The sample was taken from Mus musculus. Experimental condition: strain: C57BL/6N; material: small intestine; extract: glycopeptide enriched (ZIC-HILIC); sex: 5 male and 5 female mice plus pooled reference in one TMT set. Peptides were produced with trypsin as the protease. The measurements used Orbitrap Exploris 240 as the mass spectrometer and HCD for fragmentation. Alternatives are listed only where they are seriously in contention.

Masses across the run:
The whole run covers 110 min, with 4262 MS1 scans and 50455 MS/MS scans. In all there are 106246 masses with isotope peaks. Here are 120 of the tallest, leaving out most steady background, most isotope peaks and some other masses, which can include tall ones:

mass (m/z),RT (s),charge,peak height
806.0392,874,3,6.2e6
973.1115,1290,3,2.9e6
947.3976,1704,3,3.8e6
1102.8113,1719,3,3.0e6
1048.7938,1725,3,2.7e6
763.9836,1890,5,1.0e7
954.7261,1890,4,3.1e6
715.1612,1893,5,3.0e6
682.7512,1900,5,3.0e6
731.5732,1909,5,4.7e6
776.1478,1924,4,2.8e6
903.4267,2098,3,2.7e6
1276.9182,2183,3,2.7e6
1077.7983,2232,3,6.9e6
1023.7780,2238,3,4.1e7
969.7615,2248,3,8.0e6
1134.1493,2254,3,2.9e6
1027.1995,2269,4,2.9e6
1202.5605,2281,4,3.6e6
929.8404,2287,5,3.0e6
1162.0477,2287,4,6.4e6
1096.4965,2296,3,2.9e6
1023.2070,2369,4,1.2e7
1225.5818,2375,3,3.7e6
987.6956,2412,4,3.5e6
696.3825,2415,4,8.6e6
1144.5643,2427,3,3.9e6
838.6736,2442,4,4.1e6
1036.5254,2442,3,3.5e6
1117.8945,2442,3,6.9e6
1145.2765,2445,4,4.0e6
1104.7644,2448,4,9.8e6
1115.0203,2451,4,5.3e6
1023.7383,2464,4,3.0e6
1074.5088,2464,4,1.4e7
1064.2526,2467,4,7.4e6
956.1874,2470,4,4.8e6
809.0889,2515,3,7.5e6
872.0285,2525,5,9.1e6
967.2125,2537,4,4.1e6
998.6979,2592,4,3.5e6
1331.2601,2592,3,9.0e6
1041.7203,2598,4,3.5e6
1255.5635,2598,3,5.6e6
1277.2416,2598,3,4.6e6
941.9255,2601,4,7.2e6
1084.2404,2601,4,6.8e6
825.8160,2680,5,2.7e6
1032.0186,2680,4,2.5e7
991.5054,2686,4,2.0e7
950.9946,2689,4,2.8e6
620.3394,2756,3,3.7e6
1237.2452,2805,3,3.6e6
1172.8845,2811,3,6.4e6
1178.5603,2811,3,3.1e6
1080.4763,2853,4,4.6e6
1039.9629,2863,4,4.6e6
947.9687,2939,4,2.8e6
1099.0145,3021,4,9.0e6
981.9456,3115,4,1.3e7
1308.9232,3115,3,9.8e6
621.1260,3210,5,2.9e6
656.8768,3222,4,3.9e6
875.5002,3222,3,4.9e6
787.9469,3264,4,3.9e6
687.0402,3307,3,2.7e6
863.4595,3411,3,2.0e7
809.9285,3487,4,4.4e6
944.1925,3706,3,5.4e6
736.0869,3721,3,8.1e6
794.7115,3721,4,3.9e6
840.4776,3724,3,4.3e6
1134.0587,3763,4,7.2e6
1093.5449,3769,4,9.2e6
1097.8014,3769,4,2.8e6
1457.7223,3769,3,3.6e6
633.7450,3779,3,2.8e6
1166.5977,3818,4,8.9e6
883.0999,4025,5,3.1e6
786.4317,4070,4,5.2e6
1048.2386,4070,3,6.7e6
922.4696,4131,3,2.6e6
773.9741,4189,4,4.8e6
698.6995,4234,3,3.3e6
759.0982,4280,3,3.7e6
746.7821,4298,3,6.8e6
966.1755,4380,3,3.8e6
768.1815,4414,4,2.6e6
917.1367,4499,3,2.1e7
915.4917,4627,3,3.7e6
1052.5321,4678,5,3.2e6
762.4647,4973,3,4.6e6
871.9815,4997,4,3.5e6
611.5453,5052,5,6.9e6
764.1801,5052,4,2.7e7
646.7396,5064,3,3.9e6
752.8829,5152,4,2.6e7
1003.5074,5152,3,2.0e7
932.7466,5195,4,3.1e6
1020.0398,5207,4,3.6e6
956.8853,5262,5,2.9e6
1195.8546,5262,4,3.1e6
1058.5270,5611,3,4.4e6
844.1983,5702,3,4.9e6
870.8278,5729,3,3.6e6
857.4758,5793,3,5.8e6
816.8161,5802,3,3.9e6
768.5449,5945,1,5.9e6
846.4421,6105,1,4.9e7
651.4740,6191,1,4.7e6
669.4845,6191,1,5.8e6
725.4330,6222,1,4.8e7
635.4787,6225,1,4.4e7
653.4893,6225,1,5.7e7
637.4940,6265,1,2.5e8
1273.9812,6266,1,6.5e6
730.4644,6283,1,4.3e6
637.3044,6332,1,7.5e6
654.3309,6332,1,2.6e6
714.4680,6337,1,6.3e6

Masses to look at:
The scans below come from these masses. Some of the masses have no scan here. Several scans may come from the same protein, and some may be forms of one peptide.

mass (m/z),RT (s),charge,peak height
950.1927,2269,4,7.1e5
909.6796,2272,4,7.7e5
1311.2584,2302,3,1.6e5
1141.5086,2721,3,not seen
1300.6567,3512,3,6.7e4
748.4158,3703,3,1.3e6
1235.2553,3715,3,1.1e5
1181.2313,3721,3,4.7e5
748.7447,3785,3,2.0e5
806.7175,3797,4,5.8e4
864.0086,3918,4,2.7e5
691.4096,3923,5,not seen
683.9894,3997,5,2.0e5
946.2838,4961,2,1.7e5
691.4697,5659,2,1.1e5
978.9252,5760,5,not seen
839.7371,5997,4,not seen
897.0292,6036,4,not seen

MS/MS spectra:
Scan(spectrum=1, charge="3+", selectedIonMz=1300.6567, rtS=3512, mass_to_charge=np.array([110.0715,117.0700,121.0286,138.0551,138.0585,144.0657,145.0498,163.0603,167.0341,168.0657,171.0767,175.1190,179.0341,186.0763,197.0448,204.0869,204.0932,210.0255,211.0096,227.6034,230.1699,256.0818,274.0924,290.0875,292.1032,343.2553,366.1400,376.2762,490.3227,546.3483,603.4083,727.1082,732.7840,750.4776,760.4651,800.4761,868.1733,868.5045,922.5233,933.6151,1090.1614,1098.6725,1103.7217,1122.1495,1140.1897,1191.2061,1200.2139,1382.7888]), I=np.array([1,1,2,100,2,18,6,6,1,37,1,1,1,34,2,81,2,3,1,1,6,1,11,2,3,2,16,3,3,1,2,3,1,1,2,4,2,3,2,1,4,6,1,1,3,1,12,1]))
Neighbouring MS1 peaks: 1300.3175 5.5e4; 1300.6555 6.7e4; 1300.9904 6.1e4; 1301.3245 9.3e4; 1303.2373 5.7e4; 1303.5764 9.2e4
Ion assignments: ox HexNAc fragment 138.0551 | ox HexNAc fragment 144.0657 | ox HexNAc-2H2O 168.0657 | ox HexNAc-H2O 186.0763 | ox HexNAc 204.0869 | whole tag 230.1699 | b1 343.2553 | ox HexHexNAc 366.1400 | y1 376.2762 | b2 490.3227 | b3 603.4083 | Y0³⁺ 732.7840 | b4 750.4776 | Y1³⁺ 800.4761 | Y2³⁺ 868.1733 | Y2³⁺+i 868.5045 | y4 933.6151 | Y0²⁺ 1098.6725 | y6 1103.7217 | Y1²⁺ 1200.2139 | Y3²⁺ 1382.7888
Top hit: [TMT6plex]-IFIFNQTGIEAK[TMT6plex]K[TMT6plex] with an N-glycan of about 1703 Da, composition not settled, taking the precursor as the M+1 isotope peak
Posterior probability: 90%
From: Thioredoxin domain-containing protein 15 (Txndc15, Q6P6J9)

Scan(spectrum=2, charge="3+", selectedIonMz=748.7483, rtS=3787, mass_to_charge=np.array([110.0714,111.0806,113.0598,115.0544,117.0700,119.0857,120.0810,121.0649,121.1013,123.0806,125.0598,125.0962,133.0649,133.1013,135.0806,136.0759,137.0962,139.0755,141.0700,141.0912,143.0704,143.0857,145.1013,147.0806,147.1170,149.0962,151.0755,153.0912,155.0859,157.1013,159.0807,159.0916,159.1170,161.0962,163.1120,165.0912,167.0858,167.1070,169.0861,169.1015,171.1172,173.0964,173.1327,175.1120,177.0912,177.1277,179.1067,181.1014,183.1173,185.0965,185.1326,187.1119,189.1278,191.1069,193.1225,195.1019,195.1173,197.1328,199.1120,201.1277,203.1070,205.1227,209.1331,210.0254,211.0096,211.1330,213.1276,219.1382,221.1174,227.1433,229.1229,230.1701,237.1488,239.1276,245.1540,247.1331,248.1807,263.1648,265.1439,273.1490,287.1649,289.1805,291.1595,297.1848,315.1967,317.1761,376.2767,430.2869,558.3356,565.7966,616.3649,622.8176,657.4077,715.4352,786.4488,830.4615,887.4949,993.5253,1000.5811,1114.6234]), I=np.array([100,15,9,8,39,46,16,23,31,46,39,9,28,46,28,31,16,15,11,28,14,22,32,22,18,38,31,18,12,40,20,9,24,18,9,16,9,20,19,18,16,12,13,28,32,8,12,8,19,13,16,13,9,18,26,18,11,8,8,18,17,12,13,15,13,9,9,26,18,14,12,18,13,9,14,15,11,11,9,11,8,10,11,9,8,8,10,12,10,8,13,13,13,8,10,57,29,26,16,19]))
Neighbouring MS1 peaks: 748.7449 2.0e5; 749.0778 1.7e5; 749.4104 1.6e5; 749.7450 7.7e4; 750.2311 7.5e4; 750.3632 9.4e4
Ion assignments: H immonium 110.0714 | Y immonium 136.0759 | W immonium 159.0916 | whole tag 230.1701 | b2 430.2869 | y6 558.3356 | b7²⁺ 565.7966 | b3 616.3649 | b8²⁺ 622.8176 | y7 657.4077 | b4 715.4352 | y8 786.4488 | b5 830.4615 | y9 887.4949 | b6 993.5253 | y10 1000.5811 | y11 1114.6234
Top hit: [TMT6plex]-TVWVDYHNITQ[Deamidated]VVAVGGR
Posterior probability: 99%
From: Pyruvate kinase (Pklr, G3X925)

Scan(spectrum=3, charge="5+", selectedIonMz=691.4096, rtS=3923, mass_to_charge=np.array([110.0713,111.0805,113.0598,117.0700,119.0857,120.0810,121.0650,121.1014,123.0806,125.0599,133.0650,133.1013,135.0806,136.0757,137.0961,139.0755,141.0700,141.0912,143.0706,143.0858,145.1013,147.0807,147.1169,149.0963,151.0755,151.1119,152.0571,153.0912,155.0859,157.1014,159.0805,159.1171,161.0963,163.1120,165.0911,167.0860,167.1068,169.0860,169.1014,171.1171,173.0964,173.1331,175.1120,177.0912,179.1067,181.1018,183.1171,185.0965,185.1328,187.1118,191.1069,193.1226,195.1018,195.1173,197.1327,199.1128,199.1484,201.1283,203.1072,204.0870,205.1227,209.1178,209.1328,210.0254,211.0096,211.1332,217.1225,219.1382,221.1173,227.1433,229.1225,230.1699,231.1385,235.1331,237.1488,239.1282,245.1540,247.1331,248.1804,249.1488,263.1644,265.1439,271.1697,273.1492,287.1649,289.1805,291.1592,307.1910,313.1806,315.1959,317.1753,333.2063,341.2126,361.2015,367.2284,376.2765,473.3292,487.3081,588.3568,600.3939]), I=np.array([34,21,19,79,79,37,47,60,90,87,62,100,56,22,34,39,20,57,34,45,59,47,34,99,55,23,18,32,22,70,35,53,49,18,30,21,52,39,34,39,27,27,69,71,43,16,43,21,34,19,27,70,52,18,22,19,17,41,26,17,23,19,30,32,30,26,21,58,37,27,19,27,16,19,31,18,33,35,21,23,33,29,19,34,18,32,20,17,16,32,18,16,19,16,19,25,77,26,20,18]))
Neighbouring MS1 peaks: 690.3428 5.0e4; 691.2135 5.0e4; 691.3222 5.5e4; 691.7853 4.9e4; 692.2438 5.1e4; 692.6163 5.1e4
Ion assignments: whole tag 230.1699 | y1 376.2765 | y2 473.3292 | b3 487.3081 | y3 588.3568 | b4 600.3939
Top hit: [TMT6plex]-TGVLQGGPESEVEIVK[TMT6plex]GSQVLVTVDPK[TMT6plex]
Posterior probability: 60%
From: Pyruvate kinase (Pklr, G3X925), if the peptide is right

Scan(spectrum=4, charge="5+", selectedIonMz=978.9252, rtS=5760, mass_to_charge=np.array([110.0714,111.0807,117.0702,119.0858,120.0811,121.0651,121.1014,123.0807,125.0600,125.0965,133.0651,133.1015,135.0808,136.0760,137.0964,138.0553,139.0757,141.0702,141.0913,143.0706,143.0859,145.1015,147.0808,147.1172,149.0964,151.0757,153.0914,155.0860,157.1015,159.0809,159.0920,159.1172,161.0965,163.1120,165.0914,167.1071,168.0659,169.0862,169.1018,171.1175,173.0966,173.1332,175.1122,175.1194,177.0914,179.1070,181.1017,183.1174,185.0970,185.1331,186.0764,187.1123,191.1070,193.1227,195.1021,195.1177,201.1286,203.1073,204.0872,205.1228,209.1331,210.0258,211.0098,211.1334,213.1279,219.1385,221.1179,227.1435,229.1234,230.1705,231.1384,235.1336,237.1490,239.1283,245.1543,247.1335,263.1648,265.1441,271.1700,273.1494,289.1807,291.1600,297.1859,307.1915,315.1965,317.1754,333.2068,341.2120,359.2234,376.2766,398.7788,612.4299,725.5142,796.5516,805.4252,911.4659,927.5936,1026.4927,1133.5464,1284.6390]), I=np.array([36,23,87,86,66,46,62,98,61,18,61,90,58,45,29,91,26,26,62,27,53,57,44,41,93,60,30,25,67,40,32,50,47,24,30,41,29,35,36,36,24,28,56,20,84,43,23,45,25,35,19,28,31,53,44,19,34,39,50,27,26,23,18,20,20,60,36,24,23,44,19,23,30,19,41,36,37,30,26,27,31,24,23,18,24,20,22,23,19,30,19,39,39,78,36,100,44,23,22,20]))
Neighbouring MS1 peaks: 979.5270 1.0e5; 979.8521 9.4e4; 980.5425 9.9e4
Ion assignments: Y immonium 136.0760 | W immonium 159.0920 | y1 175.1194 | whole tag 230.1705 | b4 612.4299 | b5 725.5142 | b6 796.5516 | y12²⁺ 805.4252 | y14²⁺ 911.4659 | b7 927.5936 | y16²⁺ 1026.4927
Top hit: [TMT6plex]-VLGILAMIDEGETDWK[TMT6plex]VIAINVDDPDAANYK[TMT6plex]DISDVER
Posterior probability: 60%
From: Inorganic pyrophosphatase (Ppa1, Q9D819), if the peptide is right

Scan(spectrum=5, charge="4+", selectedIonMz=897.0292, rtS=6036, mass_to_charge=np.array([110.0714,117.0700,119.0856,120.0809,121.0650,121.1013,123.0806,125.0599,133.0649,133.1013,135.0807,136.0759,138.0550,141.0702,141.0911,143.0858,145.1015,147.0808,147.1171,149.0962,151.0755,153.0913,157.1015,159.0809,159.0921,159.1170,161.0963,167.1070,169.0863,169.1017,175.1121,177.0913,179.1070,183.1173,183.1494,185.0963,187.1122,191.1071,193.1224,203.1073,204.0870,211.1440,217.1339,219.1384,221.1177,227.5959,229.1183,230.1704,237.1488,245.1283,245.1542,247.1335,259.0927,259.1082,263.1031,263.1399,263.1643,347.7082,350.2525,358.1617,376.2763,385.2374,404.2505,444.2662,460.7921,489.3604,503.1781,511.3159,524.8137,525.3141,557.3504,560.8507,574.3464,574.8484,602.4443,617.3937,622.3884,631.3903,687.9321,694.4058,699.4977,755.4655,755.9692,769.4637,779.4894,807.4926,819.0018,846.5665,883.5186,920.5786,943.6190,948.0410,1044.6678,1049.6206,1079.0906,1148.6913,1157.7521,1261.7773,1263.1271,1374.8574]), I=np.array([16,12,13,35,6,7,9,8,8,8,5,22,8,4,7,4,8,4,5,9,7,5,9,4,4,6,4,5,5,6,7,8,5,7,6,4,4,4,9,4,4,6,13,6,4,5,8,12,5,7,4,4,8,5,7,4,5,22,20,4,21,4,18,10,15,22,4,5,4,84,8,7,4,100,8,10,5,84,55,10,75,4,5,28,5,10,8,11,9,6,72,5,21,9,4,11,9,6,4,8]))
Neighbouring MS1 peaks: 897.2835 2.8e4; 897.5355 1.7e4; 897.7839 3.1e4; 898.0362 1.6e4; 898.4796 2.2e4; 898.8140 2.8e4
Ion assignments: H immonium 110.0714 | F immonium 120.0809 | Y immonium 136.0759 | internal-PL-CO 183.1494 | internal-PL 211.1440 | internal-PF-CO 217.1339 | internal-DI 229.1183 | whole tag 230.1704 | internal-PF 245.1283 | internal-EE 259.0927 | internal-FD 263.1031 | internal-YV 263.1399 | b4²⁺ 347.7082 | y4²⁺ 350.2525 | internal-VEE 358.1617 | y1 376.2763 | b5²⁺ 404.2505 | b2 444.2662 | b6²⁺ 460.7921 | y2 489.3604 | b7²⁺ 525.3141 | b3 557.3504 | b8²⁺ 574.8484 | y3 602.4443 | b9-H2O²⁺ 622.3884 | b9²⁺ 631.3903 | b10²⁺ 687.9321 | b4 694.4058 | y4 699.4977 | b11²⁺ 769.4637 | b5 807.4926 | b12²⁺ 819.0018 | y5 846.5665 | b13²⁺ 883.5186 | b6 920.5786 | y6 943.6190 | b14²⁺ 948.0410 | y7 1044.6678 | b7 1049.6206 | b16²⁺ 1079.0906 | b8 1148.6913 | y8 1157.7521 | b9 1261.7773 | b10 1374.8574
Top hit: [TMT6plex]-VDIHLLEVLLYVEEFDASLLTPFPLLK[TMT6plex]
Posterior probability: 99%
From: Glutathione S-transferase A1 (Gsta1, P13745)

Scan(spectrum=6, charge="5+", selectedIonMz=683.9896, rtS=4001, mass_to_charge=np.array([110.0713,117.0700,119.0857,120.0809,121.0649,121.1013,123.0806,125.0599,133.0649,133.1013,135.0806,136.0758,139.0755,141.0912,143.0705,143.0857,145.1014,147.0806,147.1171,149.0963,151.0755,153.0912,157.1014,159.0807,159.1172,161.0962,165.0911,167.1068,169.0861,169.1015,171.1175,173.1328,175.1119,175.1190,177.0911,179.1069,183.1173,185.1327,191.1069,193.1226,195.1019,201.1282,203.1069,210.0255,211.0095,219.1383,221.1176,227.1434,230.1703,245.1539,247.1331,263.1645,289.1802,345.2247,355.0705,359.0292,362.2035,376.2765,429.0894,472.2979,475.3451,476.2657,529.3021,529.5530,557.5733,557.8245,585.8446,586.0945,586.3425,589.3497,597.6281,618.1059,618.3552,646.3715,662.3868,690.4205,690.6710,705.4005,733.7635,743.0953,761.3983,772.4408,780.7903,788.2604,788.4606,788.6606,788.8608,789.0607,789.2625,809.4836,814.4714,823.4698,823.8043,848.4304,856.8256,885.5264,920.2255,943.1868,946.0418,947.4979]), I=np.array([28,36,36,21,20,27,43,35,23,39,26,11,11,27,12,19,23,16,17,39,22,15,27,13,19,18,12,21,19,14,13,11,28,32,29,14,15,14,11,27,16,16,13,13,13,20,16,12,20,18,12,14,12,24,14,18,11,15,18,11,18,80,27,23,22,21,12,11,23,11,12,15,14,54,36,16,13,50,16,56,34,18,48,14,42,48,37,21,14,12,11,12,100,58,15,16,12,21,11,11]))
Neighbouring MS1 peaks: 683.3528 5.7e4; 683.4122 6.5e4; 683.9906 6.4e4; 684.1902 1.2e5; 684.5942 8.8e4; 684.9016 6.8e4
Ion assignments: H immonium 110.0713 | F immonium 120.0809 | y1 175.1190 | whole tag 230.1703 | y3 345.2247 | b4²⁺ 362.2035 | b2 472.2979 | y4 476.2657 | b3 586.3425 | y5 589.3497 | y6 646.3715 | b11³⁺ 662.3868 | b12³⁺ 705.4005 | b13³⁺ 743.0953 | y7 761.3983 | b14³⁺ 780.7903 | b15³⁺ 823.8043 | y8 848.4304 | b16³⁺ 856.8256 | b19³⁺ 943.1868 | y9 947.4979
Top hit: [TMT6plex]-IENHEGVK[TMT6plex]K[TMT6plex]FDEILEVSDGIMVAR
Posterior probability: 99%
From: Pyruvate kinase (Pklr, G3X925)

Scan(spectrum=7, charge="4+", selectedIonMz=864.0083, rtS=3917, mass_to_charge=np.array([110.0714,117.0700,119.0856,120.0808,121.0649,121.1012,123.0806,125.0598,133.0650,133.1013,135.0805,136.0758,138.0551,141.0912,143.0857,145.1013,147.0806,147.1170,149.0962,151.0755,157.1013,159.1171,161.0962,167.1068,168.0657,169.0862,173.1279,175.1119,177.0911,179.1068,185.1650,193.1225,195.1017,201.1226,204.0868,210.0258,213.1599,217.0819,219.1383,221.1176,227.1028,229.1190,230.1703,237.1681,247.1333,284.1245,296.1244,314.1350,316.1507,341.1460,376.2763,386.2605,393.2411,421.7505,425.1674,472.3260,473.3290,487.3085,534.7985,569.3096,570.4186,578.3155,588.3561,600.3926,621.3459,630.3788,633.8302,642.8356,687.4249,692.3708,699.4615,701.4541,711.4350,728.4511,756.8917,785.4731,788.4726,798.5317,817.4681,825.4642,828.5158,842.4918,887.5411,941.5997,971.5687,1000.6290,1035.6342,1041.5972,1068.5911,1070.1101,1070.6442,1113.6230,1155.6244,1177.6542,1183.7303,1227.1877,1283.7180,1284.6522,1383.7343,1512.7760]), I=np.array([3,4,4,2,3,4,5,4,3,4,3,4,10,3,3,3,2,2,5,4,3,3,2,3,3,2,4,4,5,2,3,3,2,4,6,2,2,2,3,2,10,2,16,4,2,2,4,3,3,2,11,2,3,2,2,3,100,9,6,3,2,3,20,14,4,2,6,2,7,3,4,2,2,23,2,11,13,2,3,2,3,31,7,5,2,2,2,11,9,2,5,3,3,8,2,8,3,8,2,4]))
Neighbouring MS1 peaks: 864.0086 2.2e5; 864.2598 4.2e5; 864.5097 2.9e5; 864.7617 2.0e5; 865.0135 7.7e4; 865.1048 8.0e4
Ion assignments: internal-VT-CO 173.1279 | internal-VL-CO 185.1650 | internal-VT 201.1226 | internal-VL 213.1599 | internal-ES 217.0819 | internal-PE 227.1028 | internal-EV 229.1190 | whole tag 230.1703 | y2²⁺ 237.1681 | internal-GPE 284.1245 | internal-PES-H2O 296.1244 | internal-PES 314.1350 | internal-SEV 316.1507 | internal-GGPE 341.1460 | y1 376.2763 | y2 473.3290 | b3 487.3085 | internal-IVK[TMT6plex] 570.4186 | y3 588.3561 | b4 600.3926 | internal-K[TMT6plex]GSQ 630.3788 | y4 687.4249 | internal-EIVK[TMT6plex] 699.4615 | b5 728.4511 | b6 785.4731 | y5 788.4726 | b7-NH3 825.4642 | b7 842.4918 | y6 887.5411 | y7 1000.6290 | y15²⁺ 1035.6342 | b16²⁺ 1041.5972 | b9 1068.5911 | b17²⁺ 1070.1101 | b18²⁺ 1113.6230 | b10 1155.6244 | b19²⁺ 1177.6542 | b20²⁺ 1227.1877 | b12 1383.7343 | b13 1512.7760
Top hit: [TMT6plex]-TGVLQGGPESEVEIVK[TMT6plex]GSQVLVTVDPK[TMT6plex]
Posterior probability: 99%
From: Pyruvate kinase (Pklr, G3X925)

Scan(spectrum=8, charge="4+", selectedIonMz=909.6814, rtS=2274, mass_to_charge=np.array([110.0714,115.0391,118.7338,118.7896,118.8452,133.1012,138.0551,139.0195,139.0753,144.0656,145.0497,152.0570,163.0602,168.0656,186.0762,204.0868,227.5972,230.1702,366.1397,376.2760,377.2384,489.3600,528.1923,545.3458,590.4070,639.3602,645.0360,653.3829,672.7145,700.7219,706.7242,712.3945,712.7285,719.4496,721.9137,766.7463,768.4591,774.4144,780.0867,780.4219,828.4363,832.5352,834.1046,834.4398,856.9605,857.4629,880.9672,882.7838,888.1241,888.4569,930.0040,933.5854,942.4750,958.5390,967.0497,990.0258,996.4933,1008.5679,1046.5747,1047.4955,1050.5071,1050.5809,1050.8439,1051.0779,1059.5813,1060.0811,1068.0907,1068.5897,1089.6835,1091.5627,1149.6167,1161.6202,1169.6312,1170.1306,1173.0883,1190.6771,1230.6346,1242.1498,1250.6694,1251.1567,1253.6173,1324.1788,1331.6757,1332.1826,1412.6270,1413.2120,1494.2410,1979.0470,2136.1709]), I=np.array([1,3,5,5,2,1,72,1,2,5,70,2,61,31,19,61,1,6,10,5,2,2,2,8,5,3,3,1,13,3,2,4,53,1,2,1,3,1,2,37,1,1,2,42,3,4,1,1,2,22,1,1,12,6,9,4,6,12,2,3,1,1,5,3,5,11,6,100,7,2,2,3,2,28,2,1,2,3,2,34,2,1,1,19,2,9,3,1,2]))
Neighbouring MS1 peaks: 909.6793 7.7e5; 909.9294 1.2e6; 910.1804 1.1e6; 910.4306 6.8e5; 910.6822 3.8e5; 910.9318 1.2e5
Ion assignments: H immonium 110.0714 | ox HexNAc fragment 138.0551 | ox HexNAc fragment 144.0656 | ox HexNAc-2H2O 168.0656 | ox HexNAc-H2O 186.0762 | ox HexNAc 204.0868 | whole tag 230.1702 | ox HexHexNAc 366.1397 | y1 376.2760 | b1 377.2384 | y2 489.3600 | ox Hex2HexNAc 528.1923 | y7²⁺ 545.3458 | y3 590.4070 | Y0³⁺ 645.0360 | y9²⁺ 653.3829 | Y1³⁺ 712.7285 | y4 719.4496 | y10²⁺ 721.9137 | Y2³⁺ 780.4219 | y5 832.5352 | Y3³⁺ 834.4398 | Y4³⁺ 888.4569 | y6 933.5854 | Y5³⁺ 942.4750 | Y0²⁺ 967.0497 | Y1²⁺ 1068.5897 | y7 1089.6835 | Y2²⁺ 1170.1306 | Y3²⁺ 1251.1567 | Y4²⁺ 1332.1826 | Y5²⁺ 1413.2120 | Y1 2136.1709
Top hit: [TMT6plex]-FNHTDRTLETLK[TMT6plex] carrying about 1703 Da of N-glycan of unsettled composition
Posterior probability: 90%
From: Thioredoxin domain-containing protein 15 (Txndc15, Q6P6J9)

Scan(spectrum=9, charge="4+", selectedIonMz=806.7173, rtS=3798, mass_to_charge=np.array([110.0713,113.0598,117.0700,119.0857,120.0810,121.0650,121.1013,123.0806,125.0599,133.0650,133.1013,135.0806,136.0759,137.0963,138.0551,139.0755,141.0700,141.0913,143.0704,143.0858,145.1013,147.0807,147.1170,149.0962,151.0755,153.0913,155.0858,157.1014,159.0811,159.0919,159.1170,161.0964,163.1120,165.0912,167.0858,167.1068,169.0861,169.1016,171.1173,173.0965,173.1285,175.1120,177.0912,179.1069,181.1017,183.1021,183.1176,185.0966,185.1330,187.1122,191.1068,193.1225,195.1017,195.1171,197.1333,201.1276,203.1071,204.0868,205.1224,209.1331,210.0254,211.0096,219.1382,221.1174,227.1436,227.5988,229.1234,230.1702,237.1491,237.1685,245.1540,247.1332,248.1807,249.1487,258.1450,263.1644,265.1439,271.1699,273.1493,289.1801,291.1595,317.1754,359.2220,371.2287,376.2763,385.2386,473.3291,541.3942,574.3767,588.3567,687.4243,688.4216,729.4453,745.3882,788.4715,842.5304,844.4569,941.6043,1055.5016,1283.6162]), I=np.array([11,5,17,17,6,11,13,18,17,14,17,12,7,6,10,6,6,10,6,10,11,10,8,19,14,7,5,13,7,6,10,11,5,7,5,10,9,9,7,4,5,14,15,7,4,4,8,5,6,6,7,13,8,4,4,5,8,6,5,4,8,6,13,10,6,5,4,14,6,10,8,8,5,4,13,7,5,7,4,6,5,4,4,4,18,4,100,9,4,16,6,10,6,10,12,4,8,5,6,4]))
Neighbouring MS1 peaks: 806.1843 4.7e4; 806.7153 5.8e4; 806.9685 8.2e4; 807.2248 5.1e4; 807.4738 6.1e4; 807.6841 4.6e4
Relative to scan 7, this peptide measures about 229.16 Da lighter. Recurring here: scan 7's y1, y2, y2²⁺, y3, y4 and y5. Moved by the same mass: that scan's b3 to 258.1450, b4 to 371.2287, b13 to 1283.6162.
Ion assignments: whole tag 230.1702 | y2²⁺ 237.1685 | b3 258.1450 | b4 371.2287 | y1 376.2763 | y2 473.3291 | y3 588.3567 | y4 687.4243 | y5 788.4715 | b11 1055.5016 | b13 1283.6162
Top hit: TGVLQGGPESEVEIVK[TMT6plex]GSQVLVTVDPK[TMT6plex]
Posterior probability: 90%
From: Pyruvate kinase (Pklr, G3X925)

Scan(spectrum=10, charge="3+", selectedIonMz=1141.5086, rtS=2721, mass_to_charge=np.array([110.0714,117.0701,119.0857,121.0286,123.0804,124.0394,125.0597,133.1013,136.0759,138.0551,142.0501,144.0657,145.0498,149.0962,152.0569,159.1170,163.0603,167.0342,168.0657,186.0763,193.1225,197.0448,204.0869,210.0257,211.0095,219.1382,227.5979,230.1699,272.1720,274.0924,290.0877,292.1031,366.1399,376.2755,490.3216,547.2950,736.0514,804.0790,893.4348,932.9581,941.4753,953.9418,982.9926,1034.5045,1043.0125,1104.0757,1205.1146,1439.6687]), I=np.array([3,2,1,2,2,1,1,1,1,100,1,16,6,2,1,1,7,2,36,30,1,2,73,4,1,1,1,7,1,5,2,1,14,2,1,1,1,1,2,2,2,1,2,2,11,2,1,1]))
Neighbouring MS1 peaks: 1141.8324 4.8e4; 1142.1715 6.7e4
Ion assignments: ox HexNAc fragment 138.0551 | ox HexNAc fragment 144.0657 | ox HexNAc-2H2O 168.0657 | ox HexNAc-H2O 186.0763 | ox HexNAc 204.0869 | whole tag 230.1699 | ox HexHexNAc 366.1399 | y1 376.2755 | y2 490.3216 | y5 893.4348 | Y0²⁺ 941.4753 | Y1²⁺ 1043.0125 | y9 1439.6687
Top hit: [TMT6plex]-NVSC[Carbamidomethyl]LWC[Carbamidomethyl]NENK[TMT6plex], glycosylated (about 1541 Da of glycan, composition uncertain)
Posterior probability: 90%
From: Pituitary tumor-transforming gene 1 protein-interacting protein (Pttg1ip, Q8R143)

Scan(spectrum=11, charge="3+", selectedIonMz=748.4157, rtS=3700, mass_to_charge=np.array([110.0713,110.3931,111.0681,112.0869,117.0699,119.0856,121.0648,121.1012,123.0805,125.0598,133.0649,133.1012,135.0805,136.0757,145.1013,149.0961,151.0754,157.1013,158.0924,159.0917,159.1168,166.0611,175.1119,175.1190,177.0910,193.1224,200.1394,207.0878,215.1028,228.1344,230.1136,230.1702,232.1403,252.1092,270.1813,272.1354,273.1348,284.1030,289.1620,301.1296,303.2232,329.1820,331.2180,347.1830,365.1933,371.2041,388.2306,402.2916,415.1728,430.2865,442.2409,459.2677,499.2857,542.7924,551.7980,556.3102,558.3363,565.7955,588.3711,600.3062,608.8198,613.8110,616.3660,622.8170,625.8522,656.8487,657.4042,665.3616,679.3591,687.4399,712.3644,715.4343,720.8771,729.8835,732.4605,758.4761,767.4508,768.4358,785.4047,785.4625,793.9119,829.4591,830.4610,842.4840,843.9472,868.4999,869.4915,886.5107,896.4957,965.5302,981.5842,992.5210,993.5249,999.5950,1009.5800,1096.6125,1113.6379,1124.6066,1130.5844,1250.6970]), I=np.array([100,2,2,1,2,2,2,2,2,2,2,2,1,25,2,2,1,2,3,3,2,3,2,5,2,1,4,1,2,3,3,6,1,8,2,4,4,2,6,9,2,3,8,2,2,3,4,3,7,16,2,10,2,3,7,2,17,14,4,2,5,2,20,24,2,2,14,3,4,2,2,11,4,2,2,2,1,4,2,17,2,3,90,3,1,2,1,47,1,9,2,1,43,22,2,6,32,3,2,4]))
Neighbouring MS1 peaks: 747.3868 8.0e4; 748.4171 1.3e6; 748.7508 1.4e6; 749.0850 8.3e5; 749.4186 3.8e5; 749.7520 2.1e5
Against scan 2, this peptide measures about 1.00 Da lighter. Shared peaks include that scan's b3, b4, b5, b6, b7²⁺, b8²⁺, y6 and y7. Moved by the same mass: scan 2's y8 to 785.4625, y9 to 886.5107, y10 to 999.5950, y11 to 1113.6379.
Ion assignments: H immonium 110.0713 | R-NH3 immonium 112.0869 | Y immonium 136.0757 | y1-NH3 158.0924 | W immonium 159.0917 | y1 175.1190 | internal-NI-CO 200.1394 | internal-VD 215.1028 | internal-NI 228.1344 | internal-TQ 230.1136 | whole tag 230.1702 | y2 232.1403 | internal-HN 252.1092 | internal-VVA 270.1813 | y3-NH3 272.1354 | internal-YH-CO 273.1348 | y3 289.1620 | internal-YH 301.1296 | a1 303.2232 | internal-NIT 329.1820 | b1 331.2180 | internal-HNI 365.1933 | y4-NH3 371.2041 | y4 388.2306 | a2 402.2916 | internal-YHN 415.1728 | b2 430.2865 | y5-NH3 442.2409 | y5 459.2677 | y6 558.3363 | b7²⁺ 565.7955 | a3 588.3711 | b8-H2O²⁺ 613.8110 | b3 616.3660 | b8²⁺ 622.8170 | y12²⁺ 625.8522 | y7 657.4042 | b9²⁺ 679.3591 | a4 687.4399 | b4 715.4343 | b10-H2O²⁺ 720.8771 | b10²⁺ 729.8835 | y8-NH3 768.4358 | b11-NH3²⁺ 785.4047 | y8 785.4625 | b11²⁺ 793.9119 | b5 830.4610 | y9-H2O 868.4999 | y9-NH3 869.4915 | y9 886.5107 | a6 965.5302 | y10-H2O 981.5842 | b6 993.5249 | y10 999.5950 | y11-NH3 1096.6125 | y11 1113.6379 | b7 1130.5844 | y12 1250.6970
Top hit: [TMT6plex]-TVWVDYHNITQVVAVGGR
Posterior probability: 99%
From: Pyruvate kinase (Pklr, G3X925)

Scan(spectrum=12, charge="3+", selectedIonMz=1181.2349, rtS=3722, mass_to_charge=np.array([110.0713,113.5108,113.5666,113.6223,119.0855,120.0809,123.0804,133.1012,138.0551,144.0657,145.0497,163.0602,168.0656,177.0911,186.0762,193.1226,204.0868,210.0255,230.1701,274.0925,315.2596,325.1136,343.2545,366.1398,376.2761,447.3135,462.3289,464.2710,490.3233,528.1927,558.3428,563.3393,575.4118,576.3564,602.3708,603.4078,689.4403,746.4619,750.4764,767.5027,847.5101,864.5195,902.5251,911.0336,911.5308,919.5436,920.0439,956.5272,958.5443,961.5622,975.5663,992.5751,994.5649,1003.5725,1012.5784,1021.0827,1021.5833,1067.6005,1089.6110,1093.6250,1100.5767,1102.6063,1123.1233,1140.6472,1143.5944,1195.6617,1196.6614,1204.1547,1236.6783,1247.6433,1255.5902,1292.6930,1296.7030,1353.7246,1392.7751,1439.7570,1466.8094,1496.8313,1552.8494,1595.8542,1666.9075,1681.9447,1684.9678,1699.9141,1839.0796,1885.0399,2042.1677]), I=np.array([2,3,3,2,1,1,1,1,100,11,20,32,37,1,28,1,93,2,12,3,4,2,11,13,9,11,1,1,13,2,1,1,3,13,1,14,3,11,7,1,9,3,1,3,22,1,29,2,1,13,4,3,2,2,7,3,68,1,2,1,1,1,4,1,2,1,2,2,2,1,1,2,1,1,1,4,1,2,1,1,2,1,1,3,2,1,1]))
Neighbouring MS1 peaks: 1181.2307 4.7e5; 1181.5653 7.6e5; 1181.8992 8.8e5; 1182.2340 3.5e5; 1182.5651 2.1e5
Ion assignments: F immonium 120.0809 | ox HexNAc fragment 138.0551 | ox HexNAc fragment 144.0657 | ox HexNAc-2H2O 168.0656 | ox HexNAc-H2O 186.0762 | ox HexNAc 204.0868 | whole tag 230.1701 | a1 315.2596 | b1 343.2545 | ox HexHexNAc 366.1398 | y1 376.2761 | y2 447.3135 | a2 462.3289 | b2 490.3233 | ox Hex2HexNAc 528.1927 | y3-H2O 558.3428 | a3 575.4118 | y3 576.3564 | b3 603.4078 | y4 689.4403 | y5 746.4619 | b4 750.4764 | y6 847.5101 | b5 864.5195 | Y0²⁺ 920.0439 | y7-NH3 958.5443 | y7 975.5663 | b6 992.5751 | Y1²⁺ 1021.5833 | y8 1089.6110 | b7 1093.6250 | Y2²⁺ 1123.1233 | Y3²⁺ 1204.1547 | y9 1236.6783 | b10 1392.7751 | y11 1496.8313 | Y0 1839.0796 | Y1 2042.1677
Top hit: [TMT6plex]-IFIFNQTGIEAK[TMT6plex] carrying about 1703 Da of N-glycan of unsettled composition
Posterior probability: 90%
From: Thioredoxin domain-containing protein 15 (Txndc15, Q6P6J9)

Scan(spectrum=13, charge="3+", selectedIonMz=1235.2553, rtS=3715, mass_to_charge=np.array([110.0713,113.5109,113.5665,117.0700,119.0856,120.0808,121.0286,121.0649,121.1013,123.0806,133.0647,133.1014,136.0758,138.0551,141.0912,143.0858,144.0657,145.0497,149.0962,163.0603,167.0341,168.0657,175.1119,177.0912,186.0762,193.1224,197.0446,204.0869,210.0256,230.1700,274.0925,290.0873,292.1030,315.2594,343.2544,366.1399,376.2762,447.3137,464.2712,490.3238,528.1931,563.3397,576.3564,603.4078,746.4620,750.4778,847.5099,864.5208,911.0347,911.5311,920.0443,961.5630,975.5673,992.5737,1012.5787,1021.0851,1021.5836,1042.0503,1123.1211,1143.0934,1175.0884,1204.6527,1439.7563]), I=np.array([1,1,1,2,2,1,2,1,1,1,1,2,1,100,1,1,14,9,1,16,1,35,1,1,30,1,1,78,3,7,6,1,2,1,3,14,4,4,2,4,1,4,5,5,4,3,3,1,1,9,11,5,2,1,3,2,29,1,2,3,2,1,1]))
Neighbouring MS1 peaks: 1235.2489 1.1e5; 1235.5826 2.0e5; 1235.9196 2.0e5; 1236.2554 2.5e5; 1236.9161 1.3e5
Ion assignments: F immonium 120.0808 | ox HexNAc fragment 138.0551 | ox HexNAc fragment 144.0657 | ox HexNAc-2H2O 168.0657 | ox HexNAc-H2O 186.0762 | ox HexNAc 204.0869 | whole tag 230.1700 | a1 315.2594 | b1 343.2544 | ox HexHexNAc 366.1399 | y1 376.2762 | y2 447.3137 | b2 490.3238 | ox Hex2HexNAc 528.1931 | y3 576.3564 | b3 603.4078 | y5 746.4620 | b4 750.4778 | y6 847.5099 | b5 864.5208 | Y0²⁺ 920.0443 | y7 975.5673 | b6 992.5737 | Y1²⁺ 1021.5836 | Y2²⁺ 1123.1211
Top hit: [TMT6plex]-IFIFNQTGIEAK[TMT6plex] with an N-glycan of about 1865 Da, composition not settled
Posterior probability: 90%
From: Thioredoxin domain-containing protein 15 (Txndc15, Q6P6J9)

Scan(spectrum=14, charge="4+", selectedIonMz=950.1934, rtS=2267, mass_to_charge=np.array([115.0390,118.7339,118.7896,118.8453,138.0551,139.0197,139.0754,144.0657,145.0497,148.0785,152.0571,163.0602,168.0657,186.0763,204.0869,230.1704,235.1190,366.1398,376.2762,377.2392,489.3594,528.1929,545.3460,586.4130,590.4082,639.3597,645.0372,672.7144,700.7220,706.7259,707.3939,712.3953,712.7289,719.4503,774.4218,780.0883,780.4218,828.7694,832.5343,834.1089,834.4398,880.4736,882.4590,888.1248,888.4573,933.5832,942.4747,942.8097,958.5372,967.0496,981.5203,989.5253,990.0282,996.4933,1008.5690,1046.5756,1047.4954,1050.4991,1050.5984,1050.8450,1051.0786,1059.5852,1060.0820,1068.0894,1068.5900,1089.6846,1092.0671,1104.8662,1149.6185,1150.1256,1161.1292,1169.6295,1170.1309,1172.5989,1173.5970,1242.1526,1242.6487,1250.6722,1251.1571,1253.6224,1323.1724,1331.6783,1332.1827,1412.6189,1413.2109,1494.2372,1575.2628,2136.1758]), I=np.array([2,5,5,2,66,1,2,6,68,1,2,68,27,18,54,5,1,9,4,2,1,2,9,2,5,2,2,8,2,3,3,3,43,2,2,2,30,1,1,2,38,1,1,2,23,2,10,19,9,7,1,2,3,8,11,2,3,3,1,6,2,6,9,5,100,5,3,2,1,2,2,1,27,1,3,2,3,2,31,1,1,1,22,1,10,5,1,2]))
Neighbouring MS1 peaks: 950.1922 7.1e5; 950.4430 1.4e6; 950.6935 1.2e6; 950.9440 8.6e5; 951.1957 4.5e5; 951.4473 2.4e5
Ion assignments: ox HexNAc fragment 138.0551 | ox HexNAc fragment 144.0657 | ox HexNAc-2H2O 168.0657 | ox HexNAc-H2O 186.0763 | ox HexNAc 204.0869 | whole tag 230.1704 | ox HexHexNAc 366.1398 | y1 376.2762 | b1 377.2392 | y2 489.3594 | ox Hex2HexNAc 528.1929 | y7²⁺ 545.3460 | y3 590.4082 | Y0³⁺ 645.0372 | Y1³⁺ 712.7289 | y4 719.4503 | Y2³⁺ 780.4218 | y5 832.5343 | Y3³⁺ 834.4398 | Y4³⁺ 888.4573 | y6 933.5832 | Y5³⁺ 942.4747 | Y5³⁺+i 942.8097 | Y0²⁺ 967.0496 | Y1²⁺ 1068.5900 | y7 1089.6846 | Y2²⁺ 1170.1309 | Y3²⁺ 1251.1571 | Y4²⁺ 1332.1827 | Y5²⁺ 1413.2109 | Y1 2136.1758
Top hit: [TMT6plex]-FNHTDRTLETLK[TMT6plex] with an N-glycan of about 1865 Da, composition not settled
Posterior probability: 90%
From: Thioredoxin domain-containing protein 15 (Txndc15, Q6P6J9)

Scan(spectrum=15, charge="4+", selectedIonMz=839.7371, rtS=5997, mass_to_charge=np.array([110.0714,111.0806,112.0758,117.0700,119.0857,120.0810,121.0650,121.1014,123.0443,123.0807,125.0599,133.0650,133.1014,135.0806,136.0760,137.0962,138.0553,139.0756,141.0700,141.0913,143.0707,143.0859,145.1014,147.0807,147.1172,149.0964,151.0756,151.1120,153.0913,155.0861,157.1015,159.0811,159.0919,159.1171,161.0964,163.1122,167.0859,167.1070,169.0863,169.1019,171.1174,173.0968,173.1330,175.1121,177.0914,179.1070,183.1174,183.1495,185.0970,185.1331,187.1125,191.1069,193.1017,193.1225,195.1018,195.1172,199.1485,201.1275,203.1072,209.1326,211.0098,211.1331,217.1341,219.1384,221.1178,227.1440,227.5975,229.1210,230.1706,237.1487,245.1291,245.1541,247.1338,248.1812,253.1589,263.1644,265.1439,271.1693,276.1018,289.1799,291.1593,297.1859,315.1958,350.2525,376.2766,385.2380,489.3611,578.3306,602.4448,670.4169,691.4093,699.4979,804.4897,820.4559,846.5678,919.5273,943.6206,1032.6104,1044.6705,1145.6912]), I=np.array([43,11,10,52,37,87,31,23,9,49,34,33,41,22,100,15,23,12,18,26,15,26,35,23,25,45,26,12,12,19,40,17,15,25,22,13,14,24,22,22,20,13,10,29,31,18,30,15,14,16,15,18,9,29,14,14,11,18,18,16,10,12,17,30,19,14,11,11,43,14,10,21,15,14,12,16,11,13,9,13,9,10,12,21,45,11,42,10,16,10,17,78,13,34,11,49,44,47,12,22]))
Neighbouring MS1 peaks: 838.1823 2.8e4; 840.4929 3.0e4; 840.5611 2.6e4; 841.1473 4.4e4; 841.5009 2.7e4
Against scan 5, this peptide measures about 229.17 Da lighter. Shared peaks include scan 5's y1, y2, y3, y4, y4²⁺, y5, y6 and y7. Shifted by that mass: scan 5's b5 to 578.3306, b6 to 691.4093, b7 to 820.4559, b8 to 919.5273, b9 to 1032.6104.
Ion assignments: H immonium 110.0714 | F immonium 120.0810 | Y immonium 136.0760 | whole tag 230.1706 | y4²⁺ 350.2525 | y1 376.2766 | y2 489.3611 | b5 578.3306 | y3 602.4448 | b6 691.4093 | y4 699.4979 | b7 820.4559 | y5 846.5678 | b8 919.5273 | y6 943.6206 | b9 1032.6104 | y7 1044.6705 | b10 1145.6912
Top hit: VDIHLLEVLLYVEEFDASLLTPFPLLK[TMT6plex]
Posterior probability: 99%
From: Glutathione S-transferase A1 (Gsta1, P13745)

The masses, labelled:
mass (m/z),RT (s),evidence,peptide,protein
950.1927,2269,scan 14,[TMT6plex]-FNHTDRTLETLK[TMT6plex] carrying about 1865 Da of N-glycan of unsettled composition,Txndc15
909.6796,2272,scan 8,[TMT6plex]-FNHTDRTLETLK[TMT6plex] carrying about 1703 Da of N-glycan of unsettled composition,Txndc15
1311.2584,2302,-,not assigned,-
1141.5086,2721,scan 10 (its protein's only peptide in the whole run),[TMT6plex]-NVSC[Carbamidomethyl]LWC[Carbamidomethyl]NENK[TMT6plex] plus an N-glycan near 1541 Da; its composition is open,Pttg1ip (rests on one peptide)
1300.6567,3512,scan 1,"[TMT6plex]-IFIFNQTGIEAK[TMT6plex]K[TMT6plex] carrying about 1703 Da of N-glycan of unsettled composition, taking the precursor as the M+1 isotope peak",Txndc15
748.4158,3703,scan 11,[TMT6plex]-TVWVDYHNITQVVAVGGR,Pklr
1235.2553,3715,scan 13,"[TMT6plex]-IFIFNQTGIEAK[TMT6plex], glycosylated (about 1865 Da of glycan, composition uncertain)",Txndc15
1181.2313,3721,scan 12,"[TMT6plex]-IFIFNQTGIEAK[TMT6plex], glycosylated (about 1703 Da of glycan, composition uncertain)",Txndc15
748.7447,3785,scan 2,[TMT6plex]-TVWVDYHNITQ[Deamidated]VVAVGGR,Pklr
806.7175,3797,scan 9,TGVLQGGPESEVEIVK[TMT6plex]GSQVLVTVDPK[TMT6plex],Pklr
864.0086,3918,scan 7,[TMT6plex]-TGVLQGGPESEVEIVK[TMT6plex]GSQVLVTVDPK[TMT6plex],Pklr
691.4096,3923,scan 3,[TMT6plex]-TGVLQGGPESEVEIVK[TMT6plex]GSQVLVTVDPK[TMT6plex] (uncertain),"Pklr, if the peptide is right"
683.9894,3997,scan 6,[TMT6plex]-IENHEGVK[TMT6plex]K[TMT6plex]FDEILEVSDGIMVAR,Pklr
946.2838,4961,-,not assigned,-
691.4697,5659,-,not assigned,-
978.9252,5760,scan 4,[TMT6plex]-VLGILAMIDEGETDWK[TMT6plex]VIAINVDDPDAANYK[TMT6plex]DISDVER (uncertain),"Ppa1, if the peptide is right"
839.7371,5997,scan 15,VDIHLLEVLLYVEEFDASLLTPFPLLK[TMT6plex],Gsta1
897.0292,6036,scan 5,[TMT6plex]-VDIHLLEVLLYVEEFDASLLTPFPLLK[TMT6plex],Gsta1

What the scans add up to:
- Scans 1, 8, 12, 13 and 14: 3 peptides of Thioredoxin domain-containing protein 15 (Txndc15, Q6P6J9). These scans cover residues 261-285 of its 344 residues.
- Scans 2, 6, 7, 9 and 11: 3 peptides of Pyruvate kinase (Pklr, G3X925). These scans cover residues 164-190, 199-216 and 314-337 of its 574 residues. Scan 3 may belong here too.